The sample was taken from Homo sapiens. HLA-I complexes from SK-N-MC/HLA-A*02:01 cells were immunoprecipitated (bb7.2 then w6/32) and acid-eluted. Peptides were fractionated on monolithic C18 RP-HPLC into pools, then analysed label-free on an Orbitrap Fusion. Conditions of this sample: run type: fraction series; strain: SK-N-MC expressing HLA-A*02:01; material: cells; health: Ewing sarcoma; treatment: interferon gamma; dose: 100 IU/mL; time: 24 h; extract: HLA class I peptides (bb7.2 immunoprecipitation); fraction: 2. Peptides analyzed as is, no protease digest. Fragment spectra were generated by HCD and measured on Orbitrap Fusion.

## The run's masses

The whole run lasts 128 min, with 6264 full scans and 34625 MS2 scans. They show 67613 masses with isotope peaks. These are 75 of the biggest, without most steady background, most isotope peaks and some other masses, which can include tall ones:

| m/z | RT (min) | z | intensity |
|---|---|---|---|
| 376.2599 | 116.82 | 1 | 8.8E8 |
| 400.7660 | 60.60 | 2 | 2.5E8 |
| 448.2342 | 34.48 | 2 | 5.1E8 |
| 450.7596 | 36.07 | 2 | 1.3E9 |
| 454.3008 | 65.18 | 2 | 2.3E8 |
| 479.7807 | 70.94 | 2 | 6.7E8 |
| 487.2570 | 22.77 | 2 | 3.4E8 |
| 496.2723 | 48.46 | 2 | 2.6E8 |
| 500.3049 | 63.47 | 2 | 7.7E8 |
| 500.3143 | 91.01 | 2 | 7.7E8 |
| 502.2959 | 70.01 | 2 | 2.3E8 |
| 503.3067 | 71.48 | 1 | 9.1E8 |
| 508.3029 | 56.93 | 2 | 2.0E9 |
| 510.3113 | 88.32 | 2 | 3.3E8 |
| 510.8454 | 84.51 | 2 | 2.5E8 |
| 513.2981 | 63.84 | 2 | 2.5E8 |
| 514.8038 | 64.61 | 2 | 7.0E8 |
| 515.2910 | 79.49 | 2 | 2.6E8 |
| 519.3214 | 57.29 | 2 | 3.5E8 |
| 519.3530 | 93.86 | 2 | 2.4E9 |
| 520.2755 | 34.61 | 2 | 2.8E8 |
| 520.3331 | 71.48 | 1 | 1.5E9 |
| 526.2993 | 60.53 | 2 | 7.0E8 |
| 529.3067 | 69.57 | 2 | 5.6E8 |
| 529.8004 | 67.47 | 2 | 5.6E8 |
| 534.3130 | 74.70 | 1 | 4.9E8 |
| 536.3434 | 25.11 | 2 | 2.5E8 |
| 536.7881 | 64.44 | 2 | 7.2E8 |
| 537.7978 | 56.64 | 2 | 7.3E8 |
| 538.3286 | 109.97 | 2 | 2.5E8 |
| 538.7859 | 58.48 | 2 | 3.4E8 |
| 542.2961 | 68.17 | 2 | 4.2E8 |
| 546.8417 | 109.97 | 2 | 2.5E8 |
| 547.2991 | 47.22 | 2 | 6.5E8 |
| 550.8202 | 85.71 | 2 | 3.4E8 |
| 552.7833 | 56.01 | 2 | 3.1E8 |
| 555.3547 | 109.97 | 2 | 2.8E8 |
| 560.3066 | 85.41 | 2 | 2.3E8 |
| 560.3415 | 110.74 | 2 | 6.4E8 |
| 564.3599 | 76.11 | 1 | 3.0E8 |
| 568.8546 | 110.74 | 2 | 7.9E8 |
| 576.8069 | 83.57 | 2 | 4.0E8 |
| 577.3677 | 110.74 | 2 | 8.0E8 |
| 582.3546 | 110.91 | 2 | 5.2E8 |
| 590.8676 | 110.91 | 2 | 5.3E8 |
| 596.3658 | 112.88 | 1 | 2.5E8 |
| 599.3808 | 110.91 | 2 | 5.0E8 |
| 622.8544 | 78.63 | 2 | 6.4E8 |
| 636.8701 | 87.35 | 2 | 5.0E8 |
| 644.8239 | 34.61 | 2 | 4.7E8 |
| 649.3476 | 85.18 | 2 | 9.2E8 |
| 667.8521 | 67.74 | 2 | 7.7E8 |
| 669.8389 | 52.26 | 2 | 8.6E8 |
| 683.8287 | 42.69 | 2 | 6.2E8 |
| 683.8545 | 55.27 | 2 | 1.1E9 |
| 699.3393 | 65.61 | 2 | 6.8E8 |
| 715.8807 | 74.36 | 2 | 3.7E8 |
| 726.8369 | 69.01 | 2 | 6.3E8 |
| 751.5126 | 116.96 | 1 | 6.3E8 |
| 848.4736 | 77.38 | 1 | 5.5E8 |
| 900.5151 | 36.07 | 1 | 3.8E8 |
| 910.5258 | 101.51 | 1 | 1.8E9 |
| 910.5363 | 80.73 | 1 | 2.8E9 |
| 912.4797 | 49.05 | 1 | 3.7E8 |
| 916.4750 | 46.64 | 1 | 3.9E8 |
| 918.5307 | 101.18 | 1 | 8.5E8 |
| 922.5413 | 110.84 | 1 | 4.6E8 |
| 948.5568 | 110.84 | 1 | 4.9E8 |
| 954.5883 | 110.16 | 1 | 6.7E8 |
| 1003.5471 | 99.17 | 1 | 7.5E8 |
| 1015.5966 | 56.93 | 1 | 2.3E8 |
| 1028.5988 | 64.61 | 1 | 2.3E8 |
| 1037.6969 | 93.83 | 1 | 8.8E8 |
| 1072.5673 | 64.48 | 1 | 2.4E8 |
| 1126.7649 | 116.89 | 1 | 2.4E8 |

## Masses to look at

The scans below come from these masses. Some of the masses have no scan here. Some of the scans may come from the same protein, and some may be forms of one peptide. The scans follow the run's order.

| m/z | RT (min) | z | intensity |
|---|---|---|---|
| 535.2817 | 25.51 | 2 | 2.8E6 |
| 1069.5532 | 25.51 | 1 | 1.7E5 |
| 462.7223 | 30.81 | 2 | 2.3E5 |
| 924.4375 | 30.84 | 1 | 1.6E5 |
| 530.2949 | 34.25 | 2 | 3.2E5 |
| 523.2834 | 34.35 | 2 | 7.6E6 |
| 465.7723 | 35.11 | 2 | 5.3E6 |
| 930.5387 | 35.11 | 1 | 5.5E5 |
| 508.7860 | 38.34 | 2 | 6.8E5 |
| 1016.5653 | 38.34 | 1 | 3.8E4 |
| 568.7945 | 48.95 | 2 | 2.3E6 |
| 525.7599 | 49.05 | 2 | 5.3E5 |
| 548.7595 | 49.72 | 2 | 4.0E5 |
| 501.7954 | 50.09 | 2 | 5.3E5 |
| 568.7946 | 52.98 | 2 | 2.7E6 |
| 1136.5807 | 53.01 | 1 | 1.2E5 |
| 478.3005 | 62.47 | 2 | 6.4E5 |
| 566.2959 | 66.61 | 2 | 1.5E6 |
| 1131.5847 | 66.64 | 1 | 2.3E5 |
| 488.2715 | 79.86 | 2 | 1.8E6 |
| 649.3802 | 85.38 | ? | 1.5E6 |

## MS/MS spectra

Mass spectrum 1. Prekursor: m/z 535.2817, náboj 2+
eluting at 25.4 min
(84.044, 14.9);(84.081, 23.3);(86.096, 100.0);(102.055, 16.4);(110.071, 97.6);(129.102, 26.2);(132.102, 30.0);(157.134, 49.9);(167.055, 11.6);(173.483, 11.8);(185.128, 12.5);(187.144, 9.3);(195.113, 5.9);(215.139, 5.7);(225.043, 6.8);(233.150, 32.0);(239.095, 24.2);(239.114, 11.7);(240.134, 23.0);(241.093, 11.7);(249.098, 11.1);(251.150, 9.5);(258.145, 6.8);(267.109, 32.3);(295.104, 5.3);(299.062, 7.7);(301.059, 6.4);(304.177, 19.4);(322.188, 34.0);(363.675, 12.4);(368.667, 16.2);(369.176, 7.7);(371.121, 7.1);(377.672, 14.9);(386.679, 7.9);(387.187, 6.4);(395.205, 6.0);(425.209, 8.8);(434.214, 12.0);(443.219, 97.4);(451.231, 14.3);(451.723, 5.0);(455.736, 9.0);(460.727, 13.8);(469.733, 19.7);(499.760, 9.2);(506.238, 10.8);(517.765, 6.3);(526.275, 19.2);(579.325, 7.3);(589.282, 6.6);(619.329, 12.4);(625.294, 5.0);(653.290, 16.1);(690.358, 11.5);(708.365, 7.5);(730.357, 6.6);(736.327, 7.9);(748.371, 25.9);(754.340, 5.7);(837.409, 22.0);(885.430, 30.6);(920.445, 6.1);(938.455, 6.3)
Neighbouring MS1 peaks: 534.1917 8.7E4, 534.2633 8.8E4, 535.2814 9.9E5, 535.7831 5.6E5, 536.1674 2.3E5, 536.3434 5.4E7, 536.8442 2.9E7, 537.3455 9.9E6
Call: ALHEKEETL, near certain
Interpreted peaks: {"132.102": "y1+", "233.150": "y2+", "619.329": "y5+", "748.371": "y6+", "885.430": "y7+", "443.219": "y7++", "499.760": "y8++", "185.128": "b2+", "322.188": "b3+", "451.231": "b4+", "579.325": "b5+", "708.365": "b6+", "837.409": "b7+", "938.455": "b8+", "469.733": "b8++", "215.139": "y2-H2O+", "730.357": "y6-H2O+", "434.214": "y7-H2O++", "304.177": "b3-H2O+", "690.358": "b6-H2O+", "920.445": "b8-H2O+", "460.727": "b8-H2O++", "157.134": "a2+", "526.275": "p-H2O++", "239.114": "internal-HE-CO", "240.134": "internal-EK-H2O", "249.098": "internal-HE-H2O", "251.150": "internal-LH", "258.145": "internal-EK", "267.109": "internal-HE", "369.176": "internal-EKE-H2O", "387.187": "internal-EKE", "395.205": "internal-HEK", "84.044": "Imm-E-H2O", "84.081": "Imm-K-NH3", "86.096": "Imm-L/I", "102.055": "Imm-E", "110.071": "Imm-H"}

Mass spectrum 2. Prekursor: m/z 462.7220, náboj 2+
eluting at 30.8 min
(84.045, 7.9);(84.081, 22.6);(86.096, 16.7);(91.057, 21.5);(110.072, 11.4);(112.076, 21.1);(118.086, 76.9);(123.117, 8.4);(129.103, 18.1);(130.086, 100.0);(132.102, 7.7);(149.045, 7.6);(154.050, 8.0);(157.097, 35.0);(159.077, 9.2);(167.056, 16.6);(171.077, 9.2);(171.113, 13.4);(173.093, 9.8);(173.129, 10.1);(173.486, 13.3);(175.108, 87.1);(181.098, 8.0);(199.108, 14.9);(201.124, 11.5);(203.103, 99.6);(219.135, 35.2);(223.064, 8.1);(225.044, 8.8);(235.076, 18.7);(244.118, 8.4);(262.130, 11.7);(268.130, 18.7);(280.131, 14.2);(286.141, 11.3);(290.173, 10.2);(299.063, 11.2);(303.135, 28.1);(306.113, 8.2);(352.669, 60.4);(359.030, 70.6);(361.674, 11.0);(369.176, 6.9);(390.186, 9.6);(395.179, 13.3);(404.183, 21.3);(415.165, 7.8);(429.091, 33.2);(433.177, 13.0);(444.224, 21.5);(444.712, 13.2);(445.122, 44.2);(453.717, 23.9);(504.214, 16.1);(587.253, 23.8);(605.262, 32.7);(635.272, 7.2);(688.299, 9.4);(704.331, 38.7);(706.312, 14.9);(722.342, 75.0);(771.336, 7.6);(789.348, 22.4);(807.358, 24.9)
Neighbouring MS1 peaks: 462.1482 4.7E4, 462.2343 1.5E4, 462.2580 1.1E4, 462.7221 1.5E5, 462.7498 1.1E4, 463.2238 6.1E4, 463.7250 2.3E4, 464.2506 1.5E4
Call: PTM[Oxidation]SATTTV, very likely
Interpreted peaks: {"118.086": "y1+", "219.135": "y2+", "199.108": "b2+", "433.177": "b4+", "504.214": "b5+", "605.262": "b6+", "706.312": "b7+", "807.358": "b8+", "201.124": "y2-H2O+", "181.098": "b2-H2O+", "369.176": "b4-CH4SO+", "415.165": "b4-H2O+", "587.253": "b6-H2O+", "688.299": "b7-H2O+", "789.348": "b8-H2O+", "171.113": "a2+", "453.717": "p-H2O++", "306.113": "internal-M[Oxidation]SA"}

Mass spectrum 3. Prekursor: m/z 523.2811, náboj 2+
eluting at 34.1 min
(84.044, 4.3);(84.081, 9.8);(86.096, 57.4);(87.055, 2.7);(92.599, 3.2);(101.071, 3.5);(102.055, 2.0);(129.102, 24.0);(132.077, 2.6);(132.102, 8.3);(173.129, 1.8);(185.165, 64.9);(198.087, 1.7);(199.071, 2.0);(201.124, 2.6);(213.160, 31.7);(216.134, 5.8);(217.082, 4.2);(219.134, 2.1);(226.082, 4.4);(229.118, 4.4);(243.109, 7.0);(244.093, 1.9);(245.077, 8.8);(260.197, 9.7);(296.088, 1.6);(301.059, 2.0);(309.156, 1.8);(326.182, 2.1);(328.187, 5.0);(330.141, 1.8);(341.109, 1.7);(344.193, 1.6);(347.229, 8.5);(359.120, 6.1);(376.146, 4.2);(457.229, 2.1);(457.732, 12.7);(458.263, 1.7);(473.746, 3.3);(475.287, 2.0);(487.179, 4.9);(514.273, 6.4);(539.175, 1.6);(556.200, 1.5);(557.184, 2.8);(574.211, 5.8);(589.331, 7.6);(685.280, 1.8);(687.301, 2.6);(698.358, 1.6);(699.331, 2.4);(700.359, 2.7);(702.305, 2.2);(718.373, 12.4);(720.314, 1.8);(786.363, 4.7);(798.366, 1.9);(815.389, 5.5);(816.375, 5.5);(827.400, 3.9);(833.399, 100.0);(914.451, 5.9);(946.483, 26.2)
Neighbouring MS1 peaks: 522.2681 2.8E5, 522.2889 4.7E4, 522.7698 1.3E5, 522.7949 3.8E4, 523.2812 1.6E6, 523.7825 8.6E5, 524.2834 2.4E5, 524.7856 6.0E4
Call: VLDENQSKL, near certain
Interpreted peaks: {"132.102": "y1+", "260.197": "y2+", "347.229": "y3+", "475.287": "y4+", "589.331": "y5+", "718.373": "y6+", "833.399": "y7+", "946.483": "y8+", "473.746": "y8++", "213.160": "b2+", "328.187": "b3+", "457.229": "b4+", "699.331": "b6+", "786.363": "b7+", "914.451": "b8+", "457.732": "b8++", "458.263": "y4-NH3+", "700.359": "y6-H2O+", "815.389": "y7-H2O+", "816.375": "y7-NH3+", "185.165": "a2+", "514.273": "p-H2O++", "201.124": "internal-LD-CO", "216.134": "internal-SK", "217.082": "internal-DE-CO", "226.082": "internal-EN-H2O", "229.118": "internal-LD", "243.109": "internal-NQ", "244.093": "internal-EN", "245.077": "internal-DE", "326.182": "internal-QSK-H2O", "330.141": "internal-NQS", "341.109": "internal-DEN-H2O", "344.193": "internal-QSK", "359.120": "internal-DEN", "487.179": "internal-DENQ", "84.044": "Imm-E-H2O", "84.081": "Imm-K-NH3", "86.096": "Imm-L/I", "87.055": "Imm-N", "101.071": "Imm-Q", "102.055": "Imm-E"}

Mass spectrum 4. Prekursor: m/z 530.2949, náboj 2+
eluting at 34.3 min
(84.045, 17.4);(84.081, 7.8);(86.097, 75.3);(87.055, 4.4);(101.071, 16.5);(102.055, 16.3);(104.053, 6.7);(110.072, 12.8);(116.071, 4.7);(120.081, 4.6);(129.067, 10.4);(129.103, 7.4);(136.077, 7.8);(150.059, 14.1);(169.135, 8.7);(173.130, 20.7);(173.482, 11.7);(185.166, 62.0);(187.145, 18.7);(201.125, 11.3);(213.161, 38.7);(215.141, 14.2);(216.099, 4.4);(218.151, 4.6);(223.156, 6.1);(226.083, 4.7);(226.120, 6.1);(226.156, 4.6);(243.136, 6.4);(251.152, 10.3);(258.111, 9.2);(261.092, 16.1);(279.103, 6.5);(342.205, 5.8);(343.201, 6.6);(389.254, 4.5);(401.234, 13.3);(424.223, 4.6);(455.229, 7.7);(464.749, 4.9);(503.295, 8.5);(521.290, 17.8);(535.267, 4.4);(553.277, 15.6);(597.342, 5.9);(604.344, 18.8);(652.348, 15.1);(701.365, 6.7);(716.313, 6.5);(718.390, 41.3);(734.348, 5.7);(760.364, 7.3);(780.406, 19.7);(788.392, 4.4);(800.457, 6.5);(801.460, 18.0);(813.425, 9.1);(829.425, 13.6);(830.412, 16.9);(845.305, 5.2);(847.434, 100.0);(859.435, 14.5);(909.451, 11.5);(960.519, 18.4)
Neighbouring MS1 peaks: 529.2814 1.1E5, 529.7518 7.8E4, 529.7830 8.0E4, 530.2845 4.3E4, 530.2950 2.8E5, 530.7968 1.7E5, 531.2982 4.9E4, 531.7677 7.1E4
Call: VLENTNRTL, near certain
Interpreted peaks: {"389.254": "y3+", "503.295": "y4+", "604.344": "y5+", "718.390": "y6+", "847.434": "y7+", "424.223": "y7++", "960.519": "y8+", "213.161": "b2+", "342.205": "b3+", "464.749": "b8++", "215.141": "y2-H2O+", "701.365": "y6-NH3+", "829.425": "y7-H2O+", "830.412": "y7-NH3+", "185.166": "a2+", "521.290": "p-H2O++", "216.099": "internal-NT", "243.136": "internal-LE", "84.045": "Imm-E-H2O", "86.097": "Imm-L/I", "87.055": "Imm-N", "102.055": "Imm-E"}

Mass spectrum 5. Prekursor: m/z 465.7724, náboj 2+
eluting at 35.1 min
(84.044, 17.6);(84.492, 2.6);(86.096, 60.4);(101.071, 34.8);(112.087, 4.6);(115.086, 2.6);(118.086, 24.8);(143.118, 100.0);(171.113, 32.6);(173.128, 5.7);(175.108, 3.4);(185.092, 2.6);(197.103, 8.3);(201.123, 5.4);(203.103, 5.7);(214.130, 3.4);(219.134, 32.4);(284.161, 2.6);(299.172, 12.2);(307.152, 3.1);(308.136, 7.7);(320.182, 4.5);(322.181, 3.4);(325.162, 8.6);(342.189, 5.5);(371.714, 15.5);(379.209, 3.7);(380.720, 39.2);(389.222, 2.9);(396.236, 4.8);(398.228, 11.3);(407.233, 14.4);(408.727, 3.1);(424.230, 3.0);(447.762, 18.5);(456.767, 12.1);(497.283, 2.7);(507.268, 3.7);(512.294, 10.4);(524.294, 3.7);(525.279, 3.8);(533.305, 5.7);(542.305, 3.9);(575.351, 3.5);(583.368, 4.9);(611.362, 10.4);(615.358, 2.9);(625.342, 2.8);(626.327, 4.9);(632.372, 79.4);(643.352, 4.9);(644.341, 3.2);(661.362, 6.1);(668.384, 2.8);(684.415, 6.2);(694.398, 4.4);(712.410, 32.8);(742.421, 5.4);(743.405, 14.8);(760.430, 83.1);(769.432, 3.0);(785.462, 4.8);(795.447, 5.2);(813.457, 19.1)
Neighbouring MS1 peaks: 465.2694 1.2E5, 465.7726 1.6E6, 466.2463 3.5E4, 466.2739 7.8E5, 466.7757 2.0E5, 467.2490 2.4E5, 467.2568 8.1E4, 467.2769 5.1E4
Call: GLQGRVTTV, near certain
Interpreted peaks: {"118.086": "y1+", "219.134": "y2+", "320.182": "y3+", "575.351": "y5+", "632.372": "y6+", "760.430": "y7+", "380.720": "y7++", "171.113": "b2+", "299.172": "b3+", "512.294": "b5+", "611.362": "b6+", "712.410": "b7+", "813.457": "b8+", "407.233": "b8++", "201.123": "y2-H2O+", "742.421": "y7-H2O+", "743.405": "y7-NH3+", "371.714": "y7-H2O++", "694.398": "b7-H2O+", "795.447": "b8-H2O+", "398.228": "b8-H2O++", "143.118": "a2+", "583.368": "a6+", "684.415": "a7+", "785.462": "a8+", "456.767": "p-H2O++", "175.108": "internal-TT-CO", "185.092": "internal-TT-H2O", "203.103": "internal-TT", "214.130": "internal-GR", "342.189": "internal-QGR", "84.044": "Imm-Q-NH3", "86.096": "Imm-L/I", "101.071": "Imm-Q", "112.087": "Imm-R-NH3"}

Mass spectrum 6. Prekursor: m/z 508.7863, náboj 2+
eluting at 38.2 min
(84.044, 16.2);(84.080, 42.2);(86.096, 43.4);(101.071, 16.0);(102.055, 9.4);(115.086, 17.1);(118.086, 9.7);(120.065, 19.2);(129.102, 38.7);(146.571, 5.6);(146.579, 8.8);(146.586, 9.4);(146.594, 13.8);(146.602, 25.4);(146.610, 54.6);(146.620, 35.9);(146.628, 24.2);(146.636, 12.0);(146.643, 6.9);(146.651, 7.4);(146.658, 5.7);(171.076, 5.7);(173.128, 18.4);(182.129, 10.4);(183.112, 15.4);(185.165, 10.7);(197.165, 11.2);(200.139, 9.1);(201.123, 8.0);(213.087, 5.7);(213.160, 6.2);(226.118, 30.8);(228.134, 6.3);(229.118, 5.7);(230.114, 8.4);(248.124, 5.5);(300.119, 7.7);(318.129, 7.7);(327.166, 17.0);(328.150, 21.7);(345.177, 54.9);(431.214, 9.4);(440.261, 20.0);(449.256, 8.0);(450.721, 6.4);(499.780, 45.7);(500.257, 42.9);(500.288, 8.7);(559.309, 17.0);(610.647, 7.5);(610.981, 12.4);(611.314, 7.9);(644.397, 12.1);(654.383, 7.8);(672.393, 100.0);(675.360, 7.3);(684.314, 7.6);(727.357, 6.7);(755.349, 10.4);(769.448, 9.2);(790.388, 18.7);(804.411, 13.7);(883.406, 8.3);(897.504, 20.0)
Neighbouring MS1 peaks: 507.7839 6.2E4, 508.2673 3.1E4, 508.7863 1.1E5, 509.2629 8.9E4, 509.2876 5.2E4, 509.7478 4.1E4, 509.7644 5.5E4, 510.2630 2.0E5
Call: KITSEIPQT, near certain
Interpreted peaks: {"120.065": "y1+", "248.124": "y2+", "345.177": "y3+", "559.309": "b5+", "672.393": "b6+", "769.448": "b7+", "897.504": "b8+", "449.256": "b8++", "102.055": "y1-H2O+", "230.114": "y2-H2O+", "327.166": "y3-H2O+", "328.150": "y3-NH3+", "654.383": "b6-H2O+", "644.397": "a6+", "499.780": "p-H2O++", "300.119": "internal-TSE-H2O", "318.129": "internal-TSE", "431.214": "internal-ITSE", "84.044": "Imm-E-H2O", "84.080": "Imm-K-NH3", "86.096": "Imm-L/I", "101.071": "Imm-Q"}

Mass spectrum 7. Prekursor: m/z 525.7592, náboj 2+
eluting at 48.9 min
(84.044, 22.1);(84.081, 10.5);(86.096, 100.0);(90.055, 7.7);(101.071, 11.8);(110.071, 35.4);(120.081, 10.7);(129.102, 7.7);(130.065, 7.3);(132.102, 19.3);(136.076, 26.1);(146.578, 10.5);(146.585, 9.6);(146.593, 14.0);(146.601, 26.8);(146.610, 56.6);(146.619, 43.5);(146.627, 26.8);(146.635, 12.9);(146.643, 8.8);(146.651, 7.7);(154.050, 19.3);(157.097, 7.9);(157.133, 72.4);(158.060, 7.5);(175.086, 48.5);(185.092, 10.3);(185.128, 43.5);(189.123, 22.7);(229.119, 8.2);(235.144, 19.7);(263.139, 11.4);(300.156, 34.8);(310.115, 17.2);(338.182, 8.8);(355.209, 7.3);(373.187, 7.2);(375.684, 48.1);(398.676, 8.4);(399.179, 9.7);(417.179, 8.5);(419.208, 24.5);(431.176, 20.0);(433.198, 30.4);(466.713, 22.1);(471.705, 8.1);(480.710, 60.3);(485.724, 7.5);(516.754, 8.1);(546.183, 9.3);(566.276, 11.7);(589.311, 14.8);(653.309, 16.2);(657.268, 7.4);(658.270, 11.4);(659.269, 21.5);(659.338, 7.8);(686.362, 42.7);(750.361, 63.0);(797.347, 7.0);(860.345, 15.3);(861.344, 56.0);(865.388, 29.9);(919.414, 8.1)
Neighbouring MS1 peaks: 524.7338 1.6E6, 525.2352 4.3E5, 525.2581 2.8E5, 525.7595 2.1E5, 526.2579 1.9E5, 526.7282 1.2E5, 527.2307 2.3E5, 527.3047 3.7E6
Call: no confident match

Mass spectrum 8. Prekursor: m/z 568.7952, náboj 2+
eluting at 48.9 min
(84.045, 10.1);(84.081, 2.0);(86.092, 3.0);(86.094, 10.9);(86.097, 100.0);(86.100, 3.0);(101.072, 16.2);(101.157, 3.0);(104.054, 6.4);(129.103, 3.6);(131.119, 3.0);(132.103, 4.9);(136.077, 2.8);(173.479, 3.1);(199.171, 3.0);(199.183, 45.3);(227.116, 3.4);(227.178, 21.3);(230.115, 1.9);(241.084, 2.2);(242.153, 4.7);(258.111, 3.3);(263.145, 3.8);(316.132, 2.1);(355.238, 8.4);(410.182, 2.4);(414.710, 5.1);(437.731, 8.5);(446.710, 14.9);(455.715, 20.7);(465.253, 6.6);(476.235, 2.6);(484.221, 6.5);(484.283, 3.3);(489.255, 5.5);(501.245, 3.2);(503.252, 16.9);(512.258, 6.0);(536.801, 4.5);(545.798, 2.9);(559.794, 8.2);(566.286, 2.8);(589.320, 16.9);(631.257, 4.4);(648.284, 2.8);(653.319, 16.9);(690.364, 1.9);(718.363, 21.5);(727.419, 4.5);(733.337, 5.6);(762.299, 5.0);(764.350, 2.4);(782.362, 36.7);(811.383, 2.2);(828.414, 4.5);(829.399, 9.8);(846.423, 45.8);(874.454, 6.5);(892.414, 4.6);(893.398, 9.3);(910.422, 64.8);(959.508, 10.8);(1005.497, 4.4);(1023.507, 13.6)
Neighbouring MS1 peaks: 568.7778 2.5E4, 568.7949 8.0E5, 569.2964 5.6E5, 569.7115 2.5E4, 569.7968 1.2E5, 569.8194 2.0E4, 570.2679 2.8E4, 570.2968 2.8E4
Call: ILQESRM[Oxidation]MI, near certain
Interpreted peaks: {"132.103": "y1+", "263.145": "y2+", "410.182": "y3+", "566.286": "y4+", "653.319": "y5+", "782.362": "y6+", "910.422": "y7+", "455.715": "y7++", "1023.507": "y8+", "512.258": "y8++", "227.178": "b2+", "355.238": "b3+", "484.283": "b4+", "727.419": "b6+", "874.454": "b7+", "437.731": "b7++", "1005.497": "b8+", "503.252": "b8++", "589.320": "y5-CH4SO+", "718.363": "y6-CH4SO+", "764.350": "y6-H2O+", "846.423": "y7-CH4SO+", "892.414": "y7-H2O+", "893.398": "y7-NH3+", "446.710": "y7-H2O++", "959.508": "y8-CH4SO+", "199.183": "a2+", "536.801": "p-CH4SO++", "559.794": "p-H2O++", "230.115": "internal-QE-CO", "242.153": "internal-LQ", "258.111": "internal-QE", "501.245": "internal-QESR", "84.045": "Imm-E-H2O", "86.097": "Imm-L/I", "101.072": "Imm-Q", "104.054": "Imm-M"}

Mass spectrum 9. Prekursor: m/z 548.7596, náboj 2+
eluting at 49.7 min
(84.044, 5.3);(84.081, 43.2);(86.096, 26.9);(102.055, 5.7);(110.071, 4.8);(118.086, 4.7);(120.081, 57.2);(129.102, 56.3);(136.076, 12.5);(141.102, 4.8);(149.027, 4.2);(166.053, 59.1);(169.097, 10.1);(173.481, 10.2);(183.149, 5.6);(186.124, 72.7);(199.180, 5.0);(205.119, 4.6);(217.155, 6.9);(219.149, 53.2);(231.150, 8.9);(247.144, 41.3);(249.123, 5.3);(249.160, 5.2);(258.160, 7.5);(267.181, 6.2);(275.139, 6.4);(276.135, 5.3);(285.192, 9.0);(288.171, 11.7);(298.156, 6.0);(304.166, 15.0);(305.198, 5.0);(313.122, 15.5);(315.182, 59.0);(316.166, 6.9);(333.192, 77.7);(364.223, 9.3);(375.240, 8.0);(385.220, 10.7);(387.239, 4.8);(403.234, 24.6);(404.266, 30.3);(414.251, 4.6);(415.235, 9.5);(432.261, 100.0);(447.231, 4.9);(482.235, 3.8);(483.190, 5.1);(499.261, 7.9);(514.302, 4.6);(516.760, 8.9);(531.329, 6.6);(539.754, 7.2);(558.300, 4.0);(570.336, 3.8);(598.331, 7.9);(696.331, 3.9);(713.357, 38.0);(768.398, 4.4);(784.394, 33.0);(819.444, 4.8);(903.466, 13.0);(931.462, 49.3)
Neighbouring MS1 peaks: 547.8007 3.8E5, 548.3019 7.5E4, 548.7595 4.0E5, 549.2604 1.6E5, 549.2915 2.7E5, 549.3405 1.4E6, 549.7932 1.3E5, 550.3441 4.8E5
Call: RIDNVDAFM[Oxidation], near certain
Interpreted peaks: {"166.053": "y1+", "313.122": "y2+", "385.220": "b3+", "499.261": "b4+", "598.331": "b5+", "713.357": "b6+", "784.394": "b7+", "931.462": "b8+", "102.055": "y1-CH4SO+", "249.123": "y2-CH4SO+", "482.235": "b4-NH3+", "696.331": "b6-NH3+", "570.336": "a5+", "903.466": "a8+", "516.760": "p-CH4SO++", "539.754": "p-H2O++", "86.096": "Imm-L/I", "120.081": "Imm-F"}

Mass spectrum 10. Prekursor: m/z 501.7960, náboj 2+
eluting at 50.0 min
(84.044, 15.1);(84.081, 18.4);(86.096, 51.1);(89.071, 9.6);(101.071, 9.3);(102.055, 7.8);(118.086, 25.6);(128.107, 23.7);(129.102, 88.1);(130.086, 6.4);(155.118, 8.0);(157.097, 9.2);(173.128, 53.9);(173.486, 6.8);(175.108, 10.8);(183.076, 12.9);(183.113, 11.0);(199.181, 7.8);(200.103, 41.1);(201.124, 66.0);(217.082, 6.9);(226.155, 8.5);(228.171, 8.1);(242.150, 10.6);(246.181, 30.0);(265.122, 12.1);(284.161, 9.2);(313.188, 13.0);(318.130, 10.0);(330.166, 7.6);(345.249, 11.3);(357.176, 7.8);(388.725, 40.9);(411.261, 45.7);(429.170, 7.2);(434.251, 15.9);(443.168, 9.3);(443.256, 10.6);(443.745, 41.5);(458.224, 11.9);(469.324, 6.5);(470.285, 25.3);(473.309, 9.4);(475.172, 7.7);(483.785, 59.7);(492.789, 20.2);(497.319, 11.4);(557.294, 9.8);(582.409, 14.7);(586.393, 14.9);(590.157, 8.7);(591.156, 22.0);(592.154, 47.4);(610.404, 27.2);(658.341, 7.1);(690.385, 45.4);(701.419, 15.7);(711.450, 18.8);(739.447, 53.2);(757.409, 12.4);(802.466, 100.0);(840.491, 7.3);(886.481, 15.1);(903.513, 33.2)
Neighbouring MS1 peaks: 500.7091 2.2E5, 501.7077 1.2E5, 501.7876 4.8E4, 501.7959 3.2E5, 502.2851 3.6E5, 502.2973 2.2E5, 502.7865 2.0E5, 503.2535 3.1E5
Call: VTTDIQVKV, near certain
Interpreted peaks: {"118.086": "y1+", "246.181": "y2+", "345.249": "y3+", "473.309": "y4+", "586.393": "y5+", "701.419": "y6+", "802.466": "y7+", "903.513": "y8+", "201.124": "b2+", "658.341": "b6+", "757.409": "b7+", "443.256": "b8++", "228.171": "y2-H2O+", "886.481": "y8-NH3+", "443.745": "y8-NH3++", "183.113": "b2-H2O+", "284.161": "b3-H2O+", "434.251": "b8-H2O++", "173.128": "a2+", "492.789": "p-H2O++", "318.130": "internal-TTD", "330.166": "internal-TDI", "357.176": "internal-DIQ", "458.224": "internal-TDIQ", "84.044": "Imm-Q-NH3", "84.081": "Imm-K-NH3", "86.096": "Imm-L/I", "101.071": "Imm-Q"}

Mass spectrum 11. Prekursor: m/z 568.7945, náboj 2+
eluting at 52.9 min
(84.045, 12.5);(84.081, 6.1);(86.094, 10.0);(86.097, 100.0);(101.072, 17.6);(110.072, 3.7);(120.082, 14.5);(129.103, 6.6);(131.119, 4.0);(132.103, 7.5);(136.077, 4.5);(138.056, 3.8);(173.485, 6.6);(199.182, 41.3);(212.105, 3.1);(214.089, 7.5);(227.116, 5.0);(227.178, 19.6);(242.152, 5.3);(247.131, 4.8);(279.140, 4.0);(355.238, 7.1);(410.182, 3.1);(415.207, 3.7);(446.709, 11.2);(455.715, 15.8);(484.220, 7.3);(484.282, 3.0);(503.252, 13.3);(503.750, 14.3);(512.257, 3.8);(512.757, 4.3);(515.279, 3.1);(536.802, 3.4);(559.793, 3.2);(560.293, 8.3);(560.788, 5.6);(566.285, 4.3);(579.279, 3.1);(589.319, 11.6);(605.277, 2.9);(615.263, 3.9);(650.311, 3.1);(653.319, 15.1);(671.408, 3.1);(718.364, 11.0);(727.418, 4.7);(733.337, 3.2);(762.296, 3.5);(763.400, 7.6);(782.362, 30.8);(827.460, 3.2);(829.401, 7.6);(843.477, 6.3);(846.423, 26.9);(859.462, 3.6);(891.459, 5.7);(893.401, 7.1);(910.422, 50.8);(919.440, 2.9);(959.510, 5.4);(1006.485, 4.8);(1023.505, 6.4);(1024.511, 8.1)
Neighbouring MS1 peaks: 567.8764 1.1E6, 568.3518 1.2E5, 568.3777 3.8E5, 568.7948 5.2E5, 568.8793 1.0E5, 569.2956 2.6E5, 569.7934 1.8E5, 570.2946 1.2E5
The same precursor as scan 8, but 4 min later. A modification may sit on another residue here, which would move the fragments between the two sites. Recurring here: scan 8's y3+, y4+, y5+, y6+, y7+, y7++, y8+ and y8++.
Call: ILQESRMM[Oxidation]I, very likely; alternatively ILQESRM[Oxidation]MI, long shot
Interpreted peaks under the best match: {"132.103": "y1+", "279.140": "y2+", "410.182": "y3+", "566.285": "y4+", "653.319": "y5+", "782.362": "y6+", "910.422": "y7+", "455.715": "y7++", "1023.505": "y8+", "512.257": "y8++", "227.178": "b2+", "355.238": "b3+", "484.282": "b4+", "727.418": "b6+", "503.252": "b8++", "589.319": "y5-CH4SO+", "718.364": "y6-CH4SO+", "846.423": "y7-CH4SO+", "893.401": "y7-NH3+", "446.709": "y7-H2O++", "959.510": "y8-CH4SO+", "1006.485": "y8-NH3+", "199.182": "a2+", "536.802": "p-CH4SO++", "559.793": "p-H2O++", "242.152": "internal-LQ", "84.045": "Imm-E-H2O", "86.097": "Imm-L/I", "101.072": "Imm-Q", "503.750": "b8++ M+1", "512.757": "y8++ M+1", "1024.511": "y8+ M+1"}
Likely co-fragmented peptide: FM[Oxidation]QRALQDL, charge 2, m/z 569.29; its peaks: y2+ 247.131, b4+ 579.279, b5+ 650.311, b6+ 763.400, y7+ 843.477, b7+ 891.459

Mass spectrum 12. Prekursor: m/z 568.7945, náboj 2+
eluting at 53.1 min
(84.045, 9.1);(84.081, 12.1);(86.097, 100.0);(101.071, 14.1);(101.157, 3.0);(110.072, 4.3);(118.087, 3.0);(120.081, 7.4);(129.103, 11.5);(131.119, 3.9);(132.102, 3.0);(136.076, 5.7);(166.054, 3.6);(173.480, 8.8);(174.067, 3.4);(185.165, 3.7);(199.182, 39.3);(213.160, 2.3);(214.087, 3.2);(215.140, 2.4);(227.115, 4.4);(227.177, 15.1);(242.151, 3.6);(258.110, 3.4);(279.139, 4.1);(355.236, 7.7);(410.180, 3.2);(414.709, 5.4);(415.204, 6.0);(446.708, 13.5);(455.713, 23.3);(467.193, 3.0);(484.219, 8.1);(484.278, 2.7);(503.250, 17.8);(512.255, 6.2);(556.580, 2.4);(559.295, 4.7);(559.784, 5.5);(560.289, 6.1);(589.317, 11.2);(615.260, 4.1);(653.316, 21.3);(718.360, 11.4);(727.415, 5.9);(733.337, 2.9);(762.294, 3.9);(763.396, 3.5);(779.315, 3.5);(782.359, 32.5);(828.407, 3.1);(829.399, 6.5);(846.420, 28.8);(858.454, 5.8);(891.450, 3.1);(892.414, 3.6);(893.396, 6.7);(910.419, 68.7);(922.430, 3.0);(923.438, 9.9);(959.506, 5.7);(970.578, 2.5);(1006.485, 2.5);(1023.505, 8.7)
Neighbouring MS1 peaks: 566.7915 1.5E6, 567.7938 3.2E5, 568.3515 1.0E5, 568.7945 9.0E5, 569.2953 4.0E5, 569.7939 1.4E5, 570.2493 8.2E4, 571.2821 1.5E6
The same precursor as scan 11 and at about the same time. Shared peaks include that scan's y2+, y3+, y5+, y6+, y7+, y7++, y8+ and y8++.
Call: ILQESRMM[Oxidation]I, near certain
Interpreted peaks: {"132.102": "y1+", "279.139": "y2+", "410.180": "y3+", "653.316": "y5+", "782.359": "y6+", "910.419": "y7+", "455.713": "y7++", "1023.505": "y8+", "512.255": "y8++", "227.177": "b2+", "355.236": "b3+", "484.278": "b4+", "727.415": "b6+", "858.454": "b7+", "503.250": "b8++", "215.140": "y2-CH4SO+", "589.317": "y5-CH4SO+", "718.360": "y6-CH4SO+", "846.420": "y7-CH4SO+", "892.414": "y7-H2O+", "893.396": "y7-NH3+", "446.708": "y7-H2O++", "959.506": "y8-CH4SO+", "1006.485": "y8-NH3+", "199.182": "a2+", "560.289": "p-NH3++", "242.151": "internal-LQ", "258.110": "internal-QE", "84.045": "Imm-E-H2O", "86.097": "Imm-L/I", "101.071": "Imm-Q"}

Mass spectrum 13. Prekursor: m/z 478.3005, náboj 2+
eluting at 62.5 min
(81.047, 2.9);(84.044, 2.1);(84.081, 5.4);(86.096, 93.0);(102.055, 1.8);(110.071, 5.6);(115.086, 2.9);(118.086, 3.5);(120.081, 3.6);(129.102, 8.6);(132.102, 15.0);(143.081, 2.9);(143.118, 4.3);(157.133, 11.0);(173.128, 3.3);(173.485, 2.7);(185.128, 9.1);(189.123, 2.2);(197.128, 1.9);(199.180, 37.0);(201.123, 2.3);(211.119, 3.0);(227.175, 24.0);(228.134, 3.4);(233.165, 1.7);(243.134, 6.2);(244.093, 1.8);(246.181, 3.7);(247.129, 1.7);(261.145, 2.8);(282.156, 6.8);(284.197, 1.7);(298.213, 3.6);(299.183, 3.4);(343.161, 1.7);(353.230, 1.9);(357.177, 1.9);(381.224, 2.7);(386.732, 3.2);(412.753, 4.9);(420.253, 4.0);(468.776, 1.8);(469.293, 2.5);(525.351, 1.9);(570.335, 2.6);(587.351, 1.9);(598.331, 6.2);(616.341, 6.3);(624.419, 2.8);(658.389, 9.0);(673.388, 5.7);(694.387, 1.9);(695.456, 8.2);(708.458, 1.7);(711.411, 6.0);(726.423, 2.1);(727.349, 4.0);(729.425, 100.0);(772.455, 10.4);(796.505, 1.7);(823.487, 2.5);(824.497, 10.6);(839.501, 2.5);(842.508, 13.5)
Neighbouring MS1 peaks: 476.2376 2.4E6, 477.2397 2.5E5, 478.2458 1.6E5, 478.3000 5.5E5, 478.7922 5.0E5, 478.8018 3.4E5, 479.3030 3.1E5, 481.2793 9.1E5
Call: LLAARVAEL, near certain
Interpreted peaks: {"132.102": "y1+", "261.145": "y2+", "587.351": "y5+", "658.389": "y6+", "729.425": "y7+", "842.508": "y8+", "227.175": "b2+", "298.213": "b3+", "525.351": "b5+", "624.419": "b6+", "695.456": "b7+", "824.497": "b8+", "412.753": "b8++", "243.134": "y2-H2O+", "711.411": "y7-H2O+", "199.180": "a2+", "796.505": "a8+", "469.293": "p-H2O++", "115.086": "internal-AA-CO", "143.081": "internal-AA", "157.133": "internal-LA-CO", "185.128": "internal-LA", "299.183": "internal-AAR", "84.044": "Imm-E-H2O", "86.096": "Imm-L/I", "102.055": "Imm-E"}

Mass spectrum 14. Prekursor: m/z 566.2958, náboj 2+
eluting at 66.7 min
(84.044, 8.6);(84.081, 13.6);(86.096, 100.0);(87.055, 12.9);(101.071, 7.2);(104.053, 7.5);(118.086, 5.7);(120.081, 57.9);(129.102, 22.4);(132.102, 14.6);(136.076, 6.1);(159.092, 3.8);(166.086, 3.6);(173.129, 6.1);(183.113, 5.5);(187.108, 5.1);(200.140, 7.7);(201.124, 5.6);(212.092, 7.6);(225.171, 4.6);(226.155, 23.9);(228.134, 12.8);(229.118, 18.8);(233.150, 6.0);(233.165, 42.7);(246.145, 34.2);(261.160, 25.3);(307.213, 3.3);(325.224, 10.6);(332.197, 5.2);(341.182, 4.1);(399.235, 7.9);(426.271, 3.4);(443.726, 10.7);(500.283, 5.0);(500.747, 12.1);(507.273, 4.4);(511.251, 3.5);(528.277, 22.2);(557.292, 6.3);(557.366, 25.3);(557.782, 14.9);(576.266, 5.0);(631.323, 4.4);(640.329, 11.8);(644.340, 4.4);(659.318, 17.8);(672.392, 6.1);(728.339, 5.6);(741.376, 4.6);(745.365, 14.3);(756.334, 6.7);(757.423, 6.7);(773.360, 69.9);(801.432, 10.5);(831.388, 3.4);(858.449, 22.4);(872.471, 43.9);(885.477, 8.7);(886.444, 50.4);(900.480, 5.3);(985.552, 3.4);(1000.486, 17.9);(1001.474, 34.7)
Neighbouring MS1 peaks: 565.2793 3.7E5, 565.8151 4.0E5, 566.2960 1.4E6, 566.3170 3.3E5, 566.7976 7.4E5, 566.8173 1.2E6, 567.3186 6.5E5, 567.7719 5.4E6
Call: RLEEMNINI, near certain
Interpreted peaks: {"132.102": "y1+", "246.145": "y2+", "399.235": "b3+", "528.277": "b4+", "659.318": "b5+", "773.360": "b6+", "886.444": "b7+", "443.726": "b7++", "1000.486": "b8+", "500.747": "b8++", "228.134": "y2-H2O+", "229.118": "y2-NH3+", "511.251": "b4-NH3+", "756.334": "b6-NH3+", "500.283": "a4+", "631.323": "a5+", "745.365": "a6+", "858.449": "a7+", "557.292": "p-H2O++", "557.782": "p-NH3++", "84.044": "Imm-E-H2O", "86.096": "Imm-L/I", "87.055": "Imm-N", "104.053": "Imm-M"}
Likely co-fragmented peptide: FLAEDPKVTL, charge 2, m/z 566.82; its peaks: y2+ 233.150, b2+ 261.160, b3+ 332.197, y5+ 557.366, b5+ 576.266, y6+ 672.392, y7+ 801.432, y8+ 872.471, b8+ 900.480, y9+ 985.552

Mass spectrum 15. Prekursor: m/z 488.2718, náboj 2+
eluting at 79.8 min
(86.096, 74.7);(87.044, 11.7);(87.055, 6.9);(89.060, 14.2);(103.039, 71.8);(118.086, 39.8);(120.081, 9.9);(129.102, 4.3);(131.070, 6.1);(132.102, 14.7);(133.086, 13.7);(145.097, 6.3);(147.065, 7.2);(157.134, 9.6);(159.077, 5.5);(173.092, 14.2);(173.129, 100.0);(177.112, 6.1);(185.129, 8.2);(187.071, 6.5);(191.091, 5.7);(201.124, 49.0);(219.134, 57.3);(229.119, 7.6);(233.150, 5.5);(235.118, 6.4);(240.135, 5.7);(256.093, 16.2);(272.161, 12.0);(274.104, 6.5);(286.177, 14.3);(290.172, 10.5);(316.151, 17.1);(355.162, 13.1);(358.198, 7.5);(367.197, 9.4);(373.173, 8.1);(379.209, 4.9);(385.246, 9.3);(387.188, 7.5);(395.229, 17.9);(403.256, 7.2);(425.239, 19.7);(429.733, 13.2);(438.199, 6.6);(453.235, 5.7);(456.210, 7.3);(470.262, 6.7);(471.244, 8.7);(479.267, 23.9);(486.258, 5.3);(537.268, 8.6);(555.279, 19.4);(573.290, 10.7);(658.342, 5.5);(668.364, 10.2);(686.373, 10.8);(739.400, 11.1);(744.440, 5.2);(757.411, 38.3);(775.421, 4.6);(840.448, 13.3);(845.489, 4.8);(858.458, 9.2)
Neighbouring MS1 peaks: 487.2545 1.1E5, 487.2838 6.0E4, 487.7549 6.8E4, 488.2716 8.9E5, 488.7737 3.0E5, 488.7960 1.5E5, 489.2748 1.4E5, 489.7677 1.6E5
Call: SLDASVIATV, toss-up; alternatively ESGVSLIATV, toss-up
Interpreted peaks under the best match: {"118.086": "y1+", "219.134": "y2+", "290.172": "y3+", "403.256": "y4+", "775.421": "y8+", "201.124": "b2+", "316.151": "b3+", "387.188": "b4+", "573.290": "b6+", "686.373": "b7+", "757.411": "b8+", "858.458": "b9+", "272.161": "y3-H2O+", "385.246": "y4-H2O+", "456.210": "b5-H2O+", "555.279": "b6-H2O+", "668.364": "b7-H2O+", "739.400": "b8-H2O+", "840.448": "b9-H2O+", "173.129": "a2+", "479.267": "p-H2O++", "145.097": "internal-AT-CO", "157.134": "internal-IA-CO", "159.077": "internal-AS", "173.092": "internal-AT", "185.129": "internal-IA", "187.071": "internal-DA", "229.119": "internal-LD", "256.093": "internal-DAS-H2O", "274.104": "internal-DAS", "286.177": "internal-IAT", "373.173": "internal-DASV", "86.096": "Imm-L/I"}

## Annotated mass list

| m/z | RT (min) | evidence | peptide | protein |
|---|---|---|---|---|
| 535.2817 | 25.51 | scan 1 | ALHEKEETL | PCNT |
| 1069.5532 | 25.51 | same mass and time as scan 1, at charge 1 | ALHEKEETL | PCNT |
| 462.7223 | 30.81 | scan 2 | PTM[Oxidation]SATTTV | - |
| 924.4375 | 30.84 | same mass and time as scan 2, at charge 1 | PTM[Oxidation]SATTTV | - |
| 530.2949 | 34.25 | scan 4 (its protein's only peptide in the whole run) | VLENTNRTL | CREB3L2 (rests on one peptide) |
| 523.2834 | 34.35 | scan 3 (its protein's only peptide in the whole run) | VLDENQSKL | TRAF7 (rests on one peptide) |
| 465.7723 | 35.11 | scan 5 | GLQGRVTTV | LSM10 |
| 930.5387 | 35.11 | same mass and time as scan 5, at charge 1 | GLQGRVTTV | LSM10 |
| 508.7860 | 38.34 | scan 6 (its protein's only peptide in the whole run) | KITSEIPQT | SARNP (rests on one peptide) |
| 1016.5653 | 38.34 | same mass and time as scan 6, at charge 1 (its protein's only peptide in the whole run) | KITSEIPQT | SARNP (rests on one peptide) |
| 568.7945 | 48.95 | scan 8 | ILQESRM[Oxidation]MI | TBCA |
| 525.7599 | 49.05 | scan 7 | unassigned | - |
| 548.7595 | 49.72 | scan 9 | RIDNVDAFM[Oxidation] | LSM10 |
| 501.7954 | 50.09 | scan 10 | VTTDIQVKV | SUPT5H |
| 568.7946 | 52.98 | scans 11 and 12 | ILQESRMM[Oxidation]I | TBCA |
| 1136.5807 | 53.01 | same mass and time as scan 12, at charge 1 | ILQESRMM[Oxidation]I | TBCA |
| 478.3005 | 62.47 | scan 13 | LLAARVAEL | PCNT |
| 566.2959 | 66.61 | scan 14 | RLEEMNINI | PCNT |
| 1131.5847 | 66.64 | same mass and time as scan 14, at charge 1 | RLEEMNINI | PCNT |
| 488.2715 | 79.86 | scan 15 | SLDASVIATV (uncertain) | RIGI, if the peptide is right |
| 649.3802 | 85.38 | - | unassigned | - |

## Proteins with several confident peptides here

- Scans 1, 13 and 14: 3 peptides of Pericentrin (PCNT, O95613). These scans cover residues 941-949, 1065-1073 and 1566-1574 of its 3336 residues.
- Scans 5 and 9: 2 peptides of U7 snRNA-associated Sm-like protein LSm10 (LSM10, Q969L4). These scans cover residues 23-31 and 42-50 of its 123 residues.